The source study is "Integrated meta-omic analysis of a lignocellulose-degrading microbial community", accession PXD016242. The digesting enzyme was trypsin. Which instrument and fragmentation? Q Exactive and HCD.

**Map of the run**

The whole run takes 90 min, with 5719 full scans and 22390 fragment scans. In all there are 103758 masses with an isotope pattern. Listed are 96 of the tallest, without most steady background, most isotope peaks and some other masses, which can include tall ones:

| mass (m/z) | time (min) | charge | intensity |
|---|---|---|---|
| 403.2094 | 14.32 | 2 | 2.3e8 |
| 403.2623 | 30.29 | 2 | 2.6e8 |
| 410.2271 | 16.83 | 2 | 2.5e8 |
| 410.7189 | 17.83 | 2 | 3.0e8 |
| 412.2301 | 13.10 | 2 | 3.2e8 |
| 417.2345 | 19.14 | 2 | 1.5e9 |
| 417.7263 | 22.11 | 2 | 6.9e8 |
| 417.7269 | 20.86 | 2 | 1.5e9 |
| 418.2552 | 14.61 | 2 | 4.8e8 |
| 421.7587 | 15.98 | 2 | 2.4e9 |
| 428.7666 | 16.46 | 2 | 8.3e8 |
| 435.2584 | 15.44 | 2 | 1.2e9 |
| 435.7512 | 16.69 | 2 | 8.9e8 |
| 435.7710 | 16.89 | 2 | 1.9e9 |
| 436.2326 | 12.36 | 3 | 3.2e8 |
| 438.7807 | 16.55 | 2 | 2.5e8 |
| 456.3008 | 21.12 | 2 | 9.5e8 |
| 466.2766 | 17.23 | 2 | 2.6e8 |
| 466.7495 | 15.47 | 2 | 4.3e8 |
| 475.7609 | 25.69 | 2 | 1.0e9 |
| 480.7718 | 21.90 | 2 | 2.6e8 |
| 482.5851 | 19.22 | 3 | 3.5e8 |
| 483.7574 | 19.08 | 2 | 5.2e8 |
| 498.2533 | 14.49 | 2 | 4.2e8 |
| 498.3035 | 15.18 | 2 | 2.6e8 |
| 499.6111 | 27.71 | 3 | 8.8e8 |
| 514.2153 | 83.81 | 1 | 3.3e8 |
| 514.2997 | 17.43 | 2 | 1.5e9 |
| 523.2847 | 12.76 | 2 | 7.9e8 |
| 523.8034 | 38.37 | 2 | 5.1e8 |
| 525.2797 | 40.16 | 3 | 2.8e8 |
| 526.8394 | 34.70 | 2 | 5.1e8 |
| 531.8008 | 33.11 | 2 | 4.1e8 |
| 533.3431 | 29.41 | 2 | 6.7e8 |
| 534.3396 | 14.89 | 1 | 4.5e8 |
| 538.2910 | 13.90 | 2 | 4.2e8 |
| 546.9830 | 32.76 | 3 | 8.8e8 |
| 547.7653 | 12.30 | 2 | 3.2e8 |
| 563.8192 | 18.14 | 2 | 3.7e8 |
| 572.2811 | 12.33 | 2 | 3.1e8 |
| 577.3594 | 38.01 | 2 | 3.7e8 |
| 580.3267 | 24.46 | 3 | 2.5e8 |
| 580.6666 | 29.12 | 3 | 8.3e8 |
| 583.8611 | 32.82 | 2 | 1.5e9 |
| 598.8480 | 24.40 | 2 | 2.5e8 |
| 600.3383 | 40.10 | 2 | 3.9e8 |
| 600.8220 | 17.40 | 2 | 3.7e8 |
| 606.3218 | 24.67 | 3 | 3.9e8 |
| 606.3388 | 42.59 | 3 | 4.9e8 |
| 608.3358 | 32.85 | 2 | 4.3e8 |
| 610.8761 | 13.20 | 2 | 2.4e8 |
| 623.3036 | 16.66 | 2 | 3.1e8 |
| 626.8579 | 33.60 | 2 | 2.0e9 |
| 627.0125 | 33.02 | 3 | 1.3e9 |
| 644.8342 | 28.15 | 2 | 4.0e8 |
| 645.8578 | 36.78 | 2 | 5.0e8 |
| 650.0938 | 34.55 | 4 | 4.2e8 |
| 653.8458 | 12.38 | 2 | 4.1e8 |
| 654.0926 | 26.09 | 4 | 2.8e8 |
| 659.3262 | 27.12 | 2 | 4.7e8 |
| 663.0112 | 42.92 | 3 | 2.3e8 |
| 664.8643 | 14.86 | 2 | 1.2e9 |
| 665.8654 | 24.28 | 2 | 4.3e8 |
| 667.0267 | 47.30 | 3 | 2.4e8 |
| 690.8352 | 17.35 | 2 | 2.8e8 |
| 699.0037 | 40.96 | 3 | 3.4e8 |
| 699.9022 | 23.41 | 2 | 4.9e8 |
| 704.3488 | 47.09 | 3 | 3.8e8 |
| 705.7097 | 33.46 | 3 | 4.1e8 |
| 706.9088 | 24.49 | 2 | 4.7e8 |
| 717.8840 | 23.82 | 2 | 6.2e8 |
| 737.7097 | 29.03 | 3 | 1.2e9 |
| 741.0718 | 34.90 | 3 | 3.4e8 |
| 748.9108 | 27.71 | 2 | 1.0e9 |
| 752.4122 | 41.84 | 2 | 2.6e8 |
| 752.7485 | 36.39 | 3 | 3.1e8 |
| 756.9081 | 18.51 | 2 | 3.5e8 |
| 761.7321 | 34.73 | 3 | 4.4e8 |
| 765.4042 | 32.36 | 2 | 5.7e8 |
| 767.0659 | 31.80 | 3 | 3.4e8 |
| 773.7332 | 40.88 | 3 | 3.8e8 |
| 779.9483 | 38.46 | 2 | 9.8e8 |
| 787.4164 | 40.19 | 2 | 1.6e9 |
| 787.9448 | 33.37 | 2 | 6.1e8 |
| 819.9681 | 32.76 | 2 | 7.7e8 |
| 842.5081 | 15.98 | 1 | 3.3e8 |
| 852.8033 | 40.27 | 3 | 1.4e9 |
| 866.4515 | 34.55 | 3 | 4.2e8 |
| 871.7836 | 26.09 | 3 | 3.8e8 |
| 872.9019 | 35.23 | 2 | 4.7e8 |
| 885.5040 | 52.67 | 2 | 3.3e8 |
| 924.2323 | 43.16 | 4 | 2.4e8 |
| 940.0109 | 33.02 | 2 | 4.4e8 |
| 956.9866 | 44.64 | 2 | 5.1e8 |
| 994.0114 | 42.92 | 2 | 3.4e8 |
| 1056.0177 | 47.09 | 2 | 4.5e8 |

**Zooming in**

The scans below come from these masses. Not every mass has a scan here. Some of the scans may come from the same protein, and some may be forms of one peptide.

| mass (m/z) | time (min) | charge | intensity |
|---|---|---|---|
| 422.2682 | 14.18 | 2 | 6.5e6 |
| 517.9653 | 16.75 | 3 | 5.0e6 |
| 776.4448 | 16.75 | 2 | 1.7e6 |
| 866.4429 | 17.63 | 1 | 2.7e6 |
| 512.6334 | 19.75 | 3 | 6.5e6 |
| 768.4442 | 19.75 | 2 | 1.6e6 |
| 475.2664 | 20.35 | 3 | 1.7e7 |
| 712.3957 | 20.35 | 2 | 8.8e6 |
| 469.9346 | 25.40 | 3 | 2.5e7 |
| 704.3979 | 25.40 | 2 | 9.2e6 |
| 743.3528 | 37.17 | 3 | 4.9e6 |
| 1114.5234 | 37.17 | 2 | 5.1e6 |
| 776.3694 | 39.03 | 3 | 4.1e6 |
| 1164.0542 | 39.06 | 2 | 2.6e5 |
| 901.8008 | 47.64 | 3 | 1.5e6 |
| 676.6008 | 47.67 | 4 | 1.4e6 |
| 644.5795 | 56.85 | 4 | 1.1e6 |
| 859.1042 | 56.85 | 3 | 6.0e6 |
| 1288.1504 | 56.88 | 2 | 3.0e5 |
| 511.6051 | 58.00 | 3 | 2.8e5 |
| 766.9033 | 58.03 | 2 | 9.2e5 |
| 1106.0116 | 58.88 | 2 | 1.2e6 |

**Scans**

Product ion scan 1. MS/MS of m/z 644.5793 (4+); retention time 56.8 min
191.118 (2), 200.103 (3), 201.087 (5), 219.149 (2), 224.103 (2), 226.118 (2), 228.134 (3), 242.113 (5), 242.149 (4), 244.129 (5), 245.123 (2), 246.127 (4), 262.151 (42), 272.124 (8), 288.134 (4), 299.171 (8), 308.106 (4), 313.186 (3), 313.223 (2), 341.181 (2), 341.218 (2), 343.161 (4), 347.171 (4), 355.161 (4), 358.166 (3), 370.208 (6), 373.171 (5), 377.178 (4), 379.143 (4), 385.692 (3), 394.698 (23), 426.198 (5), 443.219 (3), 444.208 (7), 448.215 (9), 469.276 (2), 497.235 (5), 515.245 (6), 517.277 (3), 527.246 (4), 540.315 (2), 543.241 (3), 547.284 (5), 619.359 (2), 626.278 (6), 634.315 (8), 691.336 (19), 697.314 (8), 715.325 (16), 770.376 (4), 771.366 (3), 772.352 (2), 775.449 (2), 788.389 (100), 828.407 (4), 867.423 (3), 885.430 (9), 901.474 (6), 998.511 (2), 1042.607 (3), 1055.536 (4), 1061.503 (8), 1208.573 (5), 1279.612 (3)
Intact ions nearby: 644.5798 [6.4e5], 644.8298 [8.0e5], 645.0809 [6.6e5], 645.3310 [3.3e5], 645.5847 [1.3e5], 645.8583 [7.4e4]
Peptide call: TAAEAAEAIGIGLQAFC(cam)IPGSVADSR
Match confidence: confident
Protein: GGGtGRT protein (Cthe_1767, A3DGA9, Acetivibrio thermocellus)
Fragment ions: y2 262.15, y3 377.18, y4 448.22, y5 547.28, y6 634.32, y7 691.34, y8 788.39, y8^2 394.70, y9 901.47, y10 1061.50, y11 1208.57, y12 1279.61, b3 244.13, b4 373.17, b5 444.21, b6 515.25, b8 715.33, b9 828.41, b10 885.43, b11 998.51, b12 1055.54, y2-NH3 245.12, y8-H2O 770.38, y8-NH3 771.37, y8-H2O^2 385.69, b3-H2O 226.12, b4-H2O 355.16, b5-H2O 426.20, b6-H2O 497.24, b7-H2O 626.28, b8-H2O 697.31, b10-H2O 867.42, internal QA 200.10, internal AE 201.09, internal PGS-H2O 224.10, internal GIG 228.13, internal PGS 242.11, internal LQ 242.15, internal AAE 272.12, internal GLQ 299.17, internal FC(cam) 308.11, internal LQA 313.19, internal PGSV 341.18, internal IGIG 341.22, internal AAEA 343.16, internal QAF 347.17, internal GLQA 370.21, internal AFC(cam) 379.14, internal PGSVAD 527.25

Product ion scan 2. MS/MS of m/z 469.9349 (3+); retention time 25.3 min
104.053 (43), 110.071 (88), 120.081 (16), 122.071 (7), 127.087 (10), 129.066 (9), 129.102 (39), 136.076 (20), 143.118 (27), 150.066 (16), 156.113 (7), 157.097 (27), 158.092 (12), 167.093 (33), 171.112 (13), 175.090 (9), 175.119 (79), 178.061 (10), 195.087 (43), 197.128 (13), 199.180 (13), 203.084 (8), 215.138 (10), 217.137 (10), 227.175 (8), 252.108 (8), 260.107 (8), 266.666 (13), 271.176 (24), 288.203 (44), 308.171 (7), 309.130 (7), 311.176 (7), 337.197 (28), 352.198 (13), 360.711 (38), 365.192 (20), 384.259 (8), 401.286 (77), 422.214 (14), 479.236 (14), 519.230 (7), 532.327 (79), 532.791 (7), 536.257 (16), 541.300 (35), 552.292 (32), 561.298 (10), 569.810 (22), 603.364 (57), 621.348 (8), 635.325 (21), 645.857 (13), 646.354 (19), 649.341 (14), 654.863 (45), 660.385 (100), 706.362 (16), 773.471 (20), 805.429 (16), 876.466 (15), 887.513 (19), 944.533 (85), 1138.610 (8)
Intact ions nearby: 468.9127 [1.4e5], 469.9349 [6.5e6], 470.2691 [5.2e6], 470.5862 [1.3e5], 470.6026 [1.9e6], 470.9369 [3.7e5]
Peptide call: VGLGHGNLGAMLLR
Match confidence: confident
Protein: GGGtGRT protein (Cthe_1767, A3DGA9, Acetivibrio thermocellus)
Fragment ions: y1 175.12, y2 288.20, y3 401.29, y4 532.33, y4^2 266.67, y5 603.36, y6 660.39, y7 773.47, y8 887.51, y9 944.53, y10^2 541.30, y11 1138.61, y11^2 569.81, y13^2 654.86, b2 157.10, b7 635.33, b9 805.43, b10 876.47, y1-NH3 158.09, y2-NH3 271.18, y3-NH3 384.26, y10-NH3^2 532.79, y11-NH3^2 561.30, y13-NH3^2 646.35, a2 129.10, internal GA 129.07, internal GL-CO 143.12, internal GH-CO 167.09, internal GL 171.11, internal AM-CO 175.09, internal GH 195.09, internal LL-CO 199.18, internal AM 203.08, internal LL 227.18, internal GHG 252.11, internal GAM 260.11, internal LGH 308.17, internal HGN 309.13, internal GLGH 365.19, internal HGNL 422.21, imm M 104.05, imm H 110.07

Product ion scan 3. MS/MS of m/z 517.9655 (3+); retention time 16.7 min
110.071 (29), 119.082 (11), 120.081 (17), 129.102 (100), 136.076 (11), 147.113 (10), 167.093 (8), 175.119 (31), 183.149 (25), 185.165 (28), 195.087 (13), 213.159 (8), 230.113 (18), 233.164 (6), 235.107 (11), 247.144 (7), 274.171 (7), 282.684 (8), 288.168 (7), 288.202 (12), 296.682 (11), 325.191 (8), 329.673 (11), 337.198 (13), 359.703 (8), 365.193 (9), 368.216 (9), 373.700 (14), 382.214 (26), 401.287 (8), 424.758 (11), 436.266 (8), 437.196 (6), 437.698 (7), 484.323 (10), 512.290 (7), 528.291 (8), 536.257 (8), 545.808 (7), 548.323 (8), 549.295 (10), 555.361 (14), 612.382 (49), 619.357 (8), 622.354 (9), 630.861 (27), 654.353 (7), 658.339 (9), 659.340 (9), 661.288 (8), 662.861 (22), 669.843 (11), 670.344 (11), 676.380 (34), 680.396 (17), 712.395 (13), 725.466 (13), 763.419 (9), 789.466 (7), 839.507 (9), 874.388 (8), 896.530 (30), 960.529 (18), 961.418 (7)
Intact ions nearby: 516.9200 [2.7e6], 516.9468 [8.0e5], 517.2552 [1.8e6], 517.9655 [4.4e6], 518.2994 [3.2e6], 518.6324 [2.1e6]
Compared with scan 2, the neutral mass is about 144.09 Da heavier. Shared peaks include scan 2's y1, y2 and y3.
Peptide call: KVGLGHGNLGAM(ox)LLR
Match confidence: confident
Protein: GGGtGRT protein (Cthe_1767, A3DGA9, Acetivibrio thermocellus)
Fragment ions: y1 175.12, y2 288.20, y3 401.29, y4 548.32, y5 619.36, y6 676.38, y7 789.47, y9 960.53, y10^2 549.30, y13^2 662.86, y14^2 712.40, b6^2 296.68, b7^2 325.19, b8 763.42, b8^2 382.21, y4-CH4SO 484.32, y5-CH4SO 555.36, y6-CH4SO 612.38, y7-CH4SO 725.47, y8-CH4SO 839.51, y9-CH4SO 896.53, y13-CH4SO^2 630.86, y13-NH3^2 654.35, y14-CH4SO^2 680.40, b6-NH3^2 288.17, b8-NH3^2 373.70, p-NH3^3 512.29, internal GLGH 365.19, imm H 110.07

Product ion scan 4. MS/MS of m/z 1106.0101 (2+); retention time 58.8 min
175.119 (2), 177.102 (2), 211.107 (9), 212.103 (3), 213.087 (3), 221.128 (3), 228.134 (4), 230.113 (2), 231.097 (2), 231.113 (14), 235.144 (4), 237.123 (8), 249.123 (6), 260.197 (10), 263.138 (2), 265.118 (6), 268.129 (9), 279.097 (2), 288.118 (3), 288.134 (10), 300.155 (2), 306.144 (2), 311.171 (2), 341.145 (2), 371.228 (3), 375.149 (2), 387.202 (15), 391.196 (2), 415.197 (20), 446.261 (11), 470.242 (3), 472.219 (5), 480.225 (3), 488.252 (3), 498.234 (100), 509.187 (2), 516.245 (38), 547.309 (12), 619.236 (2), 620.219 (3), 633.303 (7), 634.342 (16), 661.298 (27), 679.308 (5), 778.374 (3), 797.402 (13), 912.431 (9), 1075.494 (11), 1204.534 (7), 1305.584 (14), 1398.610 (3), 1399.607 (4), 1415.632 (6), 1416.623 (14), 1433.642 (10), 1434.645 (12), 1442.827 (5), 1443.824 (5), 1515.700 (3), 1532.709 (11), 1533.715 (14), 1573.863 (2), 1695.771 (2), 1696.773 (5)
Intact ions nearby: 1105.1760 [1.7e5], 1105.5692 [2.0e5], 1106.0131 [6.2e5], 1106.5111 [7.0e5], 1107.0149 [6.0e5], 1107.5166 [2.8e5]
Peptide call: IN(-nh3)GFTYVQTEYDYSTGELK
Match confidence: leaning
Protein: GGGtGRT protein (Cthe_1767, A3DGA9, Acetivibrio thermocellus), if the peptide is right
Fragment ions: y2 260.20, y4 446.26, y5 547.31, y6 634.34, y7 797.40, y8 912.43, y9 1075.49, y10 1204.53, y11 1305.58, y12 1433.64, y13 1532.71, y14 1695.77, b2 211.11, b3 268.13, b4 415.20, b5 516.25, b6 679.31, b7 778.37, y3-H2O 371.23, y12-H2O 1415.63, y12-NH3 1416.62, b5-H2O 498.23, b6-H2O 661.30, a4 387.20, a5 488.25, internal QT-H2O 212.10, internal TE-H2O 213.09, internal FT-CO 221.13, internal VQ 228.13, internal QT 230.11, internal TE 231.10, internal FT-H2O 231.11, internal YV-CO 235.14, internal TY-CO 237.12, internal FT 249.12, internal YV 263.14, internal TY 265.12, internal YD 279.10, internal TGE 288.12, internal GFT-H2O 288.13, internal GEL 300.16, internal GFT 306.14, internal STGE 375.15, internal YVQ 391.20, internal TEYD 509.19, y12+i 1434.65, y13+i 1533.72

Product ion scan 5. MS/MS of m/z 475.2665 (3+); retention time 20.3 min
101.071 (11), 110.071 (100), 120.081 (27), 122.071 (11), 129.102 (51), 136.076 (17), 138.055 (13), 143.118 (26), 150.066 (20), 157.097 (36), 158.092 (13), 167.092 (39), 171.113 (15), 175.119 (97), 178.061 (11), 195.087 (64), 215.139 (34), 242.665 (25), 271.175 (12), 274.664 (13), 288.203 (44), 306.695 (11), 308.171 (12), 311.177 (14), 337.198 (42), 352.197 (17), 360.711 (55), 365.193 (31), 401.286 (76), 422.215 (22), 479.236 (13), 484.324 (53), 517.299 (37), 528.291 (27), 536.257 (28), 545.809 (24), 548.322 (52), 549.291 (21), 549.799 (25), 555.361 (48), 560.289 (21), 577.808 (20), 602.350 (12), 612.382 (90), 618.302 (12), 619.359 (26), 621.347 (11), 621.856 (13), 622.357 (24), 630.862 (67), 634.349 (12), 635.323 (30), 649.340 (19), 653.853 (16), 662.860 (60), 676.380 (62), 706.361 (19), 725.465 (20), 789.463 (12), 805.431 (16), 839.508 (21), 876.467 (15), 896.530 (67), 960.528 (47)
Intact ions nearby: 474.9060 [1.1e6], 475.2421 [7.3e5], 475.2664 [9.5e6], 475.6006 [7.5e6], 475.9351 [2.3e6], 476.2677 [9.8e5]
Compared with scan 2, this peptide measures about 15.99 Da heavier. The peaks in common include that scan's b2, b7, b9, b10, y1, y2 and y3. Shifted by that mass, divided by the ion's charge: that scan's y4 to 548.32, y4^2 to 274.66, y5 to 619.36, y6 to 676.38, y7 to 789.46.
Peptide call: VGLGHGNLGAM(ox)LLR
Match confidence: confident
Protein: GGGtGRT protein (Cthe_1767, A3DGA9, Acetivibrio thermocellus)
Fragment ions: y1 175.12, y2 288.20, y3 401.29, y4 548.32, y4^2 274.66, y5 619.36, y6 676.38, y7 789.46, y9 960.53, y11^2 577.81, y12^2 634.35, y13^2 662.86, b2 157.10, b7 635.32, b9 805.43, b10 876.47, y1-NH3 158.09, y2-NH3 271.18, y4-CH4SO 484.32, y4-CH4SO^2 242.67, y5-CH4SO 555.36, y6-CH4SO 612.38, y7-CH4SO 725.47, y8-CH4SO 839.51, y9-CH4SO 896.53, y11-CH4SO^2 545.81, y12-CH4SO^2 602.35, y13-CH4SO^2 630.86, b7-NH3 618.30, b12-NH3^2 560.29, a2 129.10, internal GL-CO 143.12, internal GH-CO 167.09, internal GL 171.11, internal GH 195.09, internal LGH 308.17, internal GLGH 365.19, internal HGNL 422.22, imm H 110.07

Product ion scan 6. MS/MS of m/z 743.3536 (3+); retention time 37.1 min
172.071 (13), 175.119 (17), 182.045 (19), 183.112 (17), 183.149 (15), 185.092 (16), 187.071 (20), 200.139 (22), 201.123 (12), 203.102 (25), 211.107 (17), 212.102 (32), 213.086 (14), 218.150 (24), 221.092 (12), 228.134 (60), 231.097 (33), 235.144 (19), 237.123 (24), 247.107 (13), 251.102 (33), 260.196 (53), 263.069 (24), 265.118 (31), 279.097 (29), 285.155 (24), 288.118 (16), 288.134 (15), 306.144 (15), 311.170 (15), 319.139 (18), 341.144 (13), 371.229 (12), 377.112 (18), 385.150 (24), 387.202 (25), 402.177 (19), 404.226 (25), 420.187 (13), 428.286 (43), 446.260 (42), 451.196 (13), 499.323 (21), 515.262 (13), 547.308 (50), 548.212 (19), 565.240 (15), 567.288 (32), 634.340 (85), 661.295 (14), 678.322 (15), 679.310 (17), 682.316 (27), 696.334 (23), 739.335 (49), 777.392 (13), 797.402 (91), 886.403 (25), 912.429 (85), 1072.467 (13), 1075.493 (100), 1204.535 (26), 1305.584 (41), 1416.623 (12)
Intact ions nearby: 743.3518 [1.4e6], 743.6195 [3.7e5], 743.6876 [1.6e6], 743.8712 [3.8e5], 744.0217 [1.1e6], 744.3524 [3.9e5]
Peptide call: INGFTYVQTEYDYSTGELK
Match confidence: confident
Protein: GGGtGRT protein (Cthe_1767, A3DGA9, Acetivibrio thermocellus)
Fragment ions: y2 260.20, y4 446.26, y5 547.31, y6 634.34, y7 797.40, y8 912.43, y9 1075.49, y10 1204.54, y11 1305.58, b2 228.13, b3 285.16, b6 696.33, y3-H2O 371.23, y12-NH3 1416.62, b2-NH3 211.11, b5-H2O 515.26, b6-H2O 678.32, b6-NH3 679.31, b7-H2O 777.39, a2 200.14, internal NG 172.07, internal GE 187.07, internal TE-CO 203.10, internal TE-H2O 213.09, internal TE 231.10, internal TY-CO 237.12, internal TY-H2O 247.11, internal YS 251.10, internal TY 265.12, internal YD 279.10, internal TGE 288.12, internal GFT-H2O 288.13, internal GFT 306.14, internal NGF 319.14, internal NGFT 420.19

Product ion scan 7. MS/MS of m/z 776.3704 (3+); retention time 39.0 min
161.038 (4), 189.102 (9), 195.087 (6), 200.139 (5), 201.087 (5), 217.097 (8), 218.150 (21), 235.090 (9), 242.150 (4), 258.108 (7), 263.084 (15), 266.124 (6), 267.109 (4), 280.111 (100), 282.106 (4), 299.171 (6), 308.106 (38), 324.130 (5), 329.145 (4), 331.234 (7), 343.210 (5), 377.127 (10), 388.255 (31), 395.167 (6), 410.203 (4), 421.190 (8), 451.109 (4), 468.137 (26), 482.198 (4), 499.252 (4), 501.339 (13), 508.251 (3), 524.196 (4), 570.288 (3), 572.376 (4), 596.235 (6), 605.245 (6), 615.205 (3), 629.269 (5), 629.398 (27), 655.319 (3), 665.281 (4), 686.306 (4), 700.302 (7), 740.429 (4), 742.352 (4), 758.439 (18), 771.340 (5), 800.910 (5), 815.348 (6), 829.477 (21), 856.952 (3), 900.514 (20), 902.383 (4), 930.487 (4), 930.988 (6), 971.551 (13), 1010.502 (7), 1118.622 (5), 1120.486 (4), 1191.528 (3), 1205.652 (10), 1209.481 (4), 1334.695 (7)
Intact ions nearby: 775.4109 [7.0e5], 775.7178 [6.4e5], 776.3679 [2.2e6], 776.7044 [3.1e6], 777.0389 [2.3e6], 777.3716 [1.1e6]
Peptide call: C(cam)FC(cam)FLAGHESFAAAEGAIGIAK
Match confidence: confident
Protein: GGGtGRT protein (Cthe_1767, A3DGA9, Acetivibrio thermocellus)
Fragment ions: y2 218.15, y3 331.23, y4 388.26, y5 501.34, y6 572.38, y7 629.40, y8 758.44, y9 829.48, y10 900.51, y11 971.55, y12 1118.62, y13 1205.65, y14 1334.70, y18^2 856.95, y19^2 930.49, y20^2 1010.50, b2 308.11, b3 468.14, b4 615.21, b10 1209.48, b10^2 605.25, y2-H2O 200.14, y8-H2O 740.43, b10-H2O^2 596.24, a2 280.11, internal GH 195.09, internal AE 201.09, internal LAG 242.15, internal AEG 258.11, internal AGH 266.12, internal HE 267.11, internal GAIG 299.17, internal GHE 324.13, internal AAEG 329.15, internal AGHE 395.17, internal C(cam)FL 421.19, y19^2+i 930.99

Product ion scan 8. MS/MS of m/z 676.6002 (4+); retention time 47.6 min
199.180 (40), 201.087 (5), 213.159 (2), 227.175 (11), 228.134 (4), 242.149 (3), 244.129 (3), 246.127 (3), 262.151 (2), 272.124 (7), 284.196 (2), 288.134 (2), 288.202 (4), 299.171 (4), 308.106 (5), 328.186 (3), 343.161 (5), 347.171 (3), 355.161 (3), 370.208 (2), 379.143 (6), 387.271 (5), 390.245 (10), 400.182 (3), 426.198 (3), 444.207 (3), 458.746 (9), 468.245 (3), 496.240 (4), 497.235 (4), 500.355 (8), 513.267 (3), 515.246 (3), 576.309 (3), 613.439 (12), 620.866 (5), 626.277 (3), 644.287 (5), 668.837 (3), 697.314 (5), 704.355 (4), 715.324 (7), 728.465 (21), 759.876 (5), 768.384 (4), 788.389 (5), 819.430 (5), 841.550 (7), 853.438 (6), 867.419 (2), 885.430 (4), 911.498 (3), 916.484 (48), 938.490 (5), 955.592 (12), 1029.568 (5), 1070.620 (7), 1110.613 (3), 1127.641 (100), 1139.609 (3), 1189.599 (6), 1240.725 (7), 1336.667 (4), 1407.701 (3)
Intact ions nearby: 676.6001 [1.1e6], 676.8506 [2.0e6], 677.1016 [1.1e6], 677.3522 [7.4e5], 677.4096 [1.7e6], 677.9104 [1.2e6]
Relative to scan 1, the neutral mass is about 128.08 Da heavier. Recurring here: that scan's b3, b5, b6, b8 and b10. Shifted by that mass, divided by the ion's charge: that scan's y4 to 576.31 (y5 here), y7 to 819.43 (y8 here), y8 to 916.48 (y9 here), y8^2 to 458.75 (y9^2 here), y9 to 1029.57 (y10 here).
Peptide call: TAAEAAEAIGIGLQAFC(cam)IPGSVADSRK
Match confidence: confident
Protein: GGGtGRT protein (Cthe_1767, A3DGA9, Acetivibrio thermocellus)
Fragment ions: y3 390.25, y5 576.31, y8 819.43, y9 916.48, y9^2 458.75, y10 1029.57, y11 1189.60, y12 1336.67, y12^2 668.84, y13 1407.70, y13^2 704.36, y14^2 768.38, y16^2 853.44, y18^2 938.49, b3 244.13, b5 444.21, b6 515.25, b7 644.29, b8 715.32, b10 885.43, y14-NH3^2 759.88, b4-H2O 355.16, b5-H2O 426.20, b6-H2O 497.24, b7-H2O 626.28, b8-H2O 697.31, b10-H2O 867.42, internal GIG 228.13, internal AIG 242.15, internal AAE 272.12, internal GLQ 299.17, internal AAEA 343.16, internal QAF 347.17, internal GLQA 370.21, internal AFC(cam) 379.14
Likely also present: IIGDNLDILVLR/2 at m/z 677.41, with b2 227.18, b3 284.20, y2 288.20, y3 387.27, y4 500.36, b5 513.27, y5 613.44, y6 728.47, y7 841.55, y8 955.59, y9 1070.62, y10 1127.64, y11 1240.73

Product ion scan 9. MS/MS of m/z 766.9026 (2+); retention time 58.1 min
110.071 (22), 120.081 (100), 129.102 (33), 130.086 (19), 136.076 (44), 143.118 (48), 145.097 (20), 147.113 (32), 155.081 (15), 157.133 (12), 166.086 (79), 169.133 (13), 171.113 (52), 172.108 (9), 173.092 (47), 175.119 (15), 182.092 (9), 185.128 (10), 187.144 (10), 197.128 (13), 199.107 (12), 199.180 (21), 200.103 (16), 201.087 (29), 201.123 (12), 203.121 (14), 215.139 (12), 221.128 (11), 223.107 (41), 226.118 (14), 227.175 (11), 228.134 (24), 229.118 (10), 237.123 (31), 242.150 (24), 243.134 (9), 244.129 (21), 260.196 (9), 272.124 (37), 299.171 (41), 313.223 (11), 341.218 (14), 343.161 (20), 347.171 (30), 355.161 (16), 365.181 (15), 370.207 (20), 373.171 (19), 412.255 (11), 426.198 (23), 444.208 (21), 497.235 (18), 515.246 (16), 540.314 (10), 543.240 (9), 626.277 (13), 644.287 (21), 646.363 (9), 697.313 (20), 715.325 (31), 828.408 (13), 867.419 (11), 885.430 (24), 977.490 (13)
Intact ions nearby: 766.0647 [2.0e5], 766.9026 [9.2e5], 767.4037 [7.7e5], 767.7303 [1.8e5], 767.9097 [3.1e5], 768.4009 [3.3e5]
Relative to scan 1, this peptide measures about 1042.50 Da lighter. Shared peaks include scan 1's b3, b4, b5, b6, b8, b9 and b10.
Peptide call: TAAEAAEAIGIGLQAF
Match confidence: confident
Protein: GGGtGRT protein (Cthe_1767, A3DGA9, Acetivibrio thermocellus)
Fragment ions: y1 166.09, y2 237.12, y3 365.18, b2 173.09, b3 244.13, b4 373.17, b5 444.21, b6 515.25, b7 644.29, b8 715.33, b9 828.41, b10 885.43, y3-H2O 347.17, b2-H2O 155.08, b3-H2O 226.12, b4-H2O 355.16, b5-H2O 426.20, b6-H2O 497.24, b7-H2O 626.28, b8-H2O 697.31, b10-H2O 867.42, a2 145.10, internal IG-CO 143.12, internal AI-CO 157.13, internal IG 171.11, internal QA-CO 172.11, internal AI 185.13, internal QA 200.10, internal AE 201.09, internal GIG 228.13, internal LQ 242.15, internal AAE 272.12, internal GLQ 299.17, internal IGIG 341.22, internal AAEA 343.16, internal GLQA 370.21, internal IGLQ 412.26, imm F 120.08

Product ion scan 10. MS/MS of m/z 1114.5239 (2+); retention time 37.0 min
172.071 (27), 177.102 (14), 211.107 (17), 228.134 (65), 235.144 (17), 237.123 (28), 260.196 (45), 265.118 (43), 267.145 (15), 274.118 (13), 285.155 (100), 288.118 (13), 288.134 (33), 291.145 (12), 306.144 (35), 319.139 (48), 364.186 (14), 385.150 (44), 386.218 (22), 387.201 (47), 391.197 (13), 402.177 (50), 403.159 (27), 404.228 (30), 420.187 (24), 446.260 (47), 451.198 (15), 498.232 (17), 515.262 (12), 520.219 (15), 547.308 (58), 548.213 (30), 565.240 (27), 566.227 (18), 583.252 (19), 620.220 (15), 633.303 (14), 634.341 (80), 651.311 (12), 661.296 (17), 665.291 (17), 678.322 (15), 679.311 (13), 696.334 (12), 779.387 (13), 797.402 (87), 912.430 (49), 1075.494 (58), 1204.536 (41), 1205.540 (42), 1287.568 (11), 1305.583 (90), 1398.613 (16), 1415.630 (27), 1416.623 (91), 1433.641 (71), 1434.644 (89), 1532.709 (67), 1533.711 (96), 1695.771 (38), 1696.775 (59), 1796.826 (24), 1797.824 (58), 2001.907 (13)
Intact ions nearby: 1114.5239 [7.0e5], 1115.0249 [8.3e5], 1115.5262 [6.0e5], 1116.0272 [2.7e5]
The same neutral mass as scan 6, at another charge and at about the same time. Shared peaks include that scan's y4, y5, y6, y7, y8, y9, y10 and y11.
Peptide call: INGFTYVQTEYDYSTGELK
Match confidence: confident
Protein: GGGtGRT protein (Cthe_1767, A3DGA9, Acetivibrio thermocellus)
Fragment ions: y2 260.20, y4 446.26, y5 547.31, y6 634.34, y7 797.40, y8 912.43, y9 1075.49, y10 1204.54, y11 1305.58, y12 1433.64, y13 1532.71, y14 1695.77, y15 1796.83, b2 228.13, b3 285.16, b6 696.33, y7-H2O 779.39, y11-H2O 1287.57, y12-H2O 1415.63, y12-NH3 1416.62, b2-NH3 211.11, b3-H2O 267.15, b5-H2O 515.26, b6-H2O 678.32, b6-NH3 679.31, internal NG 172.07, internal TY-CO 237.12, internal TY 265.12, internal TGE 288.12, internal GFT-H2O 288.13, internal GFT 306.14, internal NGF 319.14, internal TYV 364.19, internal YVQ 391.20, internal NGFT 420.19, y10+i 1205.54, y12+i 1434.64, y13+i 1533.71, y14+i 1696.78

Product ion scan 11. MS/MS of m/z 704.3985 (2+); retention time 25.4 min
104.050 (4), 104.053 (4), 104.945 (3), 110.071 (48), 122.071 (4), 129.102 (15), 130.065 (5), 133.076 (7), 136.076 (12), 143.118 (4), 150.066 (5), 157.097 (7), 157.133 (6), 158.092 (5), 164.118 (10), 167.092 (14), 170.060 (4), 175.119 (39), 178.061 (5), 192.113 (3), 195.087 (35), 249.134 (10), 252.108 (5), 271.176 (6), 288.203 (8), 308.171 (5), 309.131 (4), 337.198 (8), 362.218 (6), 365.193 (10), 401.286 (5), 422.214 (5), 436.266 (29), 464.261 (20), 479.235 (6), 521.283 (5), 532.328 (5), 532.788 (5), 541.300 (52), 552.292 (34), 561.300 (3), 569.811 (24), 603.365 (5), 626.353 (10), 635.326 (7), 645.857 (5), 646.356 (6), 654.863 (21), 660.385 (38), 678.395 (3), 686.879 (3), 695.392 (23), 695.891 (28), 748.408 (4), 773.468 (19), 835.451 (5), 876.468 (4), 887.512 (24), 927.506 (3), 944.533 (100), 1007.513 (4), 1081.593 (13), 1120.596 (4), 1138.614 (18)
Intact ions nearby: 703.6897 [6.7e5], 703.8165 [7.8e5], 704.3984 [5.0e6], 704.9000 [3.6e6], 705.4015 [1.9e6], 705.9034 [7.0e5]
The same neutral mass as scan 2, in a different charge state and at about the same time. Recurring here: scan 2's y6, y7, y8, y9, y10^2, y11, y11^2 and y13^2.
Peptide call: VGLGHGNLGAMLLR
Match confidence: confident
Protein: GGGtGRT protein (Cthe_1767, A3DGA9, Acetivibrio thermocellus)
Fragment ions: y1 175.12, y2 288.20, y3 401.29, y4 532.33, y5 603.37, y6 660.39, y7 773.47, y8 887.51, y9 944.53, y10 1081.59, y10^2 541.30, y11 1138.61, y11^2 569.81, y12^2 626.35, y13^2 654.86, b2 157.10, b5 464.26, b6 521.28, b7 635.33, b8 748.41, b10 876.47, b11 1007.51, b12 1120.60, y1-NH3 158.09, y2-NH3 271.18, y9-NH3 927.51, y10-NH3^2 532.79, y11-NH3^2 561.30, y13-NH3^2 646.36, b12-NH3^2 552.29, a2 129.10, a5 436.27, p-H2O^2 695.39, p-NH3^2 695.89, internal GH-CO 167.09, internal GH 195.09, internal GHG 252.11, internal LGH 308.17, internal HGN 309.13, internal GLGH 365.19, internal HGNL 422.21, imm M 104.05, imm H 110.07

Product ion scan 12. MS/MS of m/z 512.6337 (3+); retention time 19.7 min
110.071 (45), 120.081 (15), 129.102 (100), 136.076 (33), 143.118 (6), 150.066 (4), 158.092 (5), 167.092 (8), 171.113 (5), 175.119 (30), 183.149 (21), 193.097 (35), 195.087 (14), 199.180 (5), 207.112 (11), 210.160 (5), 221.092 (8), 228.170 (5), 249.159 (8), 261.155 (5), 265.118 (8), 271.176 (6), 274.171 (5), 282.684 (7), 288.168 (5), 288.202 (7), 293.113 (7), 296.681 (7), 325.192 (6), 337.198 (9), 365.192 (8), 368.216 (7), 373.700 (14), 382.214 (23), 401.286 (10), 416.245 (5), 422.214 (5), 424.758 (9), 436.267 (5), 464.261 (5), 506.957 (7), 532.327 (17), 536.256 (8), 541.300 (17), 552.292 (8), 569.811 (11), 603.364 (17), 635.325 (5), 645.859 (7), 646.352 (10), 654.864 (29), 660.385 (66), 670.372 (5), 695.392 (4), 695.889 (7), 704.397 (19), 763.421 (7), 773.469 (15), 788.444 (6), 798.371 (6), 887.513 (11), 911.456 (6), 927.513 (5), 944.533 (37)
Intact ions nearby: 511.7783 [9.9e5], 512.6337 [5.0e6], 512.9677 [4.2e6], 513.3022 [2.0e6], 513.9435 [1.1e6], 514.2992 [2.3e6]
Relative to scan 3, the neutral mass is about 16.00 Da lighter. Shared peaks include scan 3's b6^2, b7^2, b8, b8^2, y1, y2 and y3. Shifted by that mass: scan 3's y4 to 532.33, y5 to 603.36, y6 to 660.39, y7 to 773.47, y9 to 944.53.
Peptide call: KVGLGHGNLGAMLLR
Match confidence: confident
Protein: GGGtGRT protein (Cthe_1767, A3DGA9, Acetivibrio thermocellus)
Fragment ions: y1 175.12, y2 288.20, y3 401.29, y4 532.33, y5 603.36, y6 660.39, y7 773.47, y8 887.51, y9 944.53, y10^2 541.30, y11^2 569.81, y13^2 654.86, y14^2 704.40, b2 228.17, b6^2 296.68, b7^2 325.19, b8 763.42, b8^2 382.21, y1-NH3 158.09, y2-NH3 271.18, y9-NH3 927.51, y9-NH3^2 464.26, y13-NH3^2 646.35, y14-NH3^2 695.89, b2-H2O 210.16, b6-NH3^2 288.17, b8-NH3^2 373.70, p-NH3^3 506.96, internal GL-CO 143.12, internal GH-CO 167.09, internal GL 171.11, internal GH 195.09, internal GLGH 365.19, internal HGNL 422.21, imm H 110.07

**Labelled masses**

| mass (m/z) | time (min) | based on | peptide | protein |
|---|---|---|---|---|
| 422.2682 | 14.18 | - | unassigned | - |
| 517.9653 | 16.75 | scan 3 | KVGLGHGNLGAM(ox)LLR | GGGtGRT protein (A3DGA9) |
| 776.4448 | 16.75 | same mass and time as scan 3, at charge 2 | KVGLGHGNLGAM(ox)LLR | GGGtGRT protein (A3DGA9) |
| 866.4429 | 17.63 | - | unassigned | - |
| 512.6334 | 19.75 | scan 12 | KVGLGHGNLGAMLLR | GGGtGRT protein (A3DGA9) |
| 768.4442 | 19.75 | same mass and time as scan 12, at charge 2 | KVGLGHGNLGAMLLR | GGGtGRT protein (A3DGA9) |
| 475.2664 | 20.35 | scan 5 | VGLGHGNLGAM(ox)LLR | GGGtGRT protein (A3DGA9) |
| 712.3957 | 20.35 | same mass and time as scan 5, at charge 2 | VGLGHGNLGAM(ox)LLR | GGGtGRT protein (A3DGA9) |
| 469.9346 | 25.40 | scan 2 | VGLGHGNLGAMLLR | GGGtGRT protein (A3DGA9) |
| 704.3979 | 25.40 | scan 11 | VGLGHGNLGAMLLR | GGGtGRT protein (A3DGA9) |
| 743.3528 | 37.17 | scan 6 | INGFTYVQTEYDYSTGELK | GGGtGRT protein (A3DGA9) |
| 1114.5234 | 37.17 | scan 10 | INGFTYVQTEYDYSTGELK | GGGtGRT protein (A3DGA9) |
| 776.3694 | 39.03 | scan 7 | C(cam)FC(cam)FLAGHESFAAAEGAIGIAK | GGGtGRT protein (A3DGA9) |
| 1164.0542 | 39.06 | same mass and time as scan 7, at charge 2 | C(cam)FC(cam)FLAGHESFAAAEGAIGIAK | GGGtGRT protein (A3DGA9) |
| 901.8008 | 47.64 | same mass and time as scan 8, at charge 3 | TAAEAAEAIGIGLQAFC(cam)IPGSVADSRK | GGGtGRT protein (A3DGA9) |
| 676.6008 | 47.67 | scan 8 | TAAEAAEAIGIGLQAFC(cam)IPGSVADSRK | GGGtGRT protein (A3DGA9) |
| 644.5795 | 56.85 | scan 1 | TAAEAAEAIGIGLQAFC(cam)IPGSVADSR | GGGtGRT protein (A3DGA9) |
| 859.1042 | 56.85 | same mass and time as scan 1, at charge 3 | TAAEAAEAIGIGLQAFC(cam)IPGSVADSR | GGGtGRT protein (A3DGA9) |
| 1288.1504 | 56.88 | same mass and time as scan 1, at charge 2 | TAAEAAEAIGIGLQAFC(cam)IPGSVADSR | GGGtGRT protein (A3DGA9) |
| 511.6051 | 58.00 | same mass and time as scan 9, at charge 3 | TAAEAAEAIGIGLQAF | GGGtGRT protein (A3DGA9) |
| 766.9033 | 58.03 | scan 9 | TAAEAAEAIGIGLQAF | GGGtGRT protein (A3DGA9) |
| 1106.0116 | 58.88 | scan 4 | IN(-nh3)GFTYVQTEYDYSTGELK (uncertain) | GGGtGRT protein (A3DGA9), if the peptide is right |

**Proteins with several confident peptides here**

- Scans 1, 2, 3, 5, 6, 7, 8, 9, 10, 11 and 12: 7 peptides of GGGtGRT protein (Cthe_1767, A3DGA9, Acetivibrio thermocellus). These scans cover residues 73-113, 118-139 and 167-185 of its 333 residues. Scan 4 may belong here too.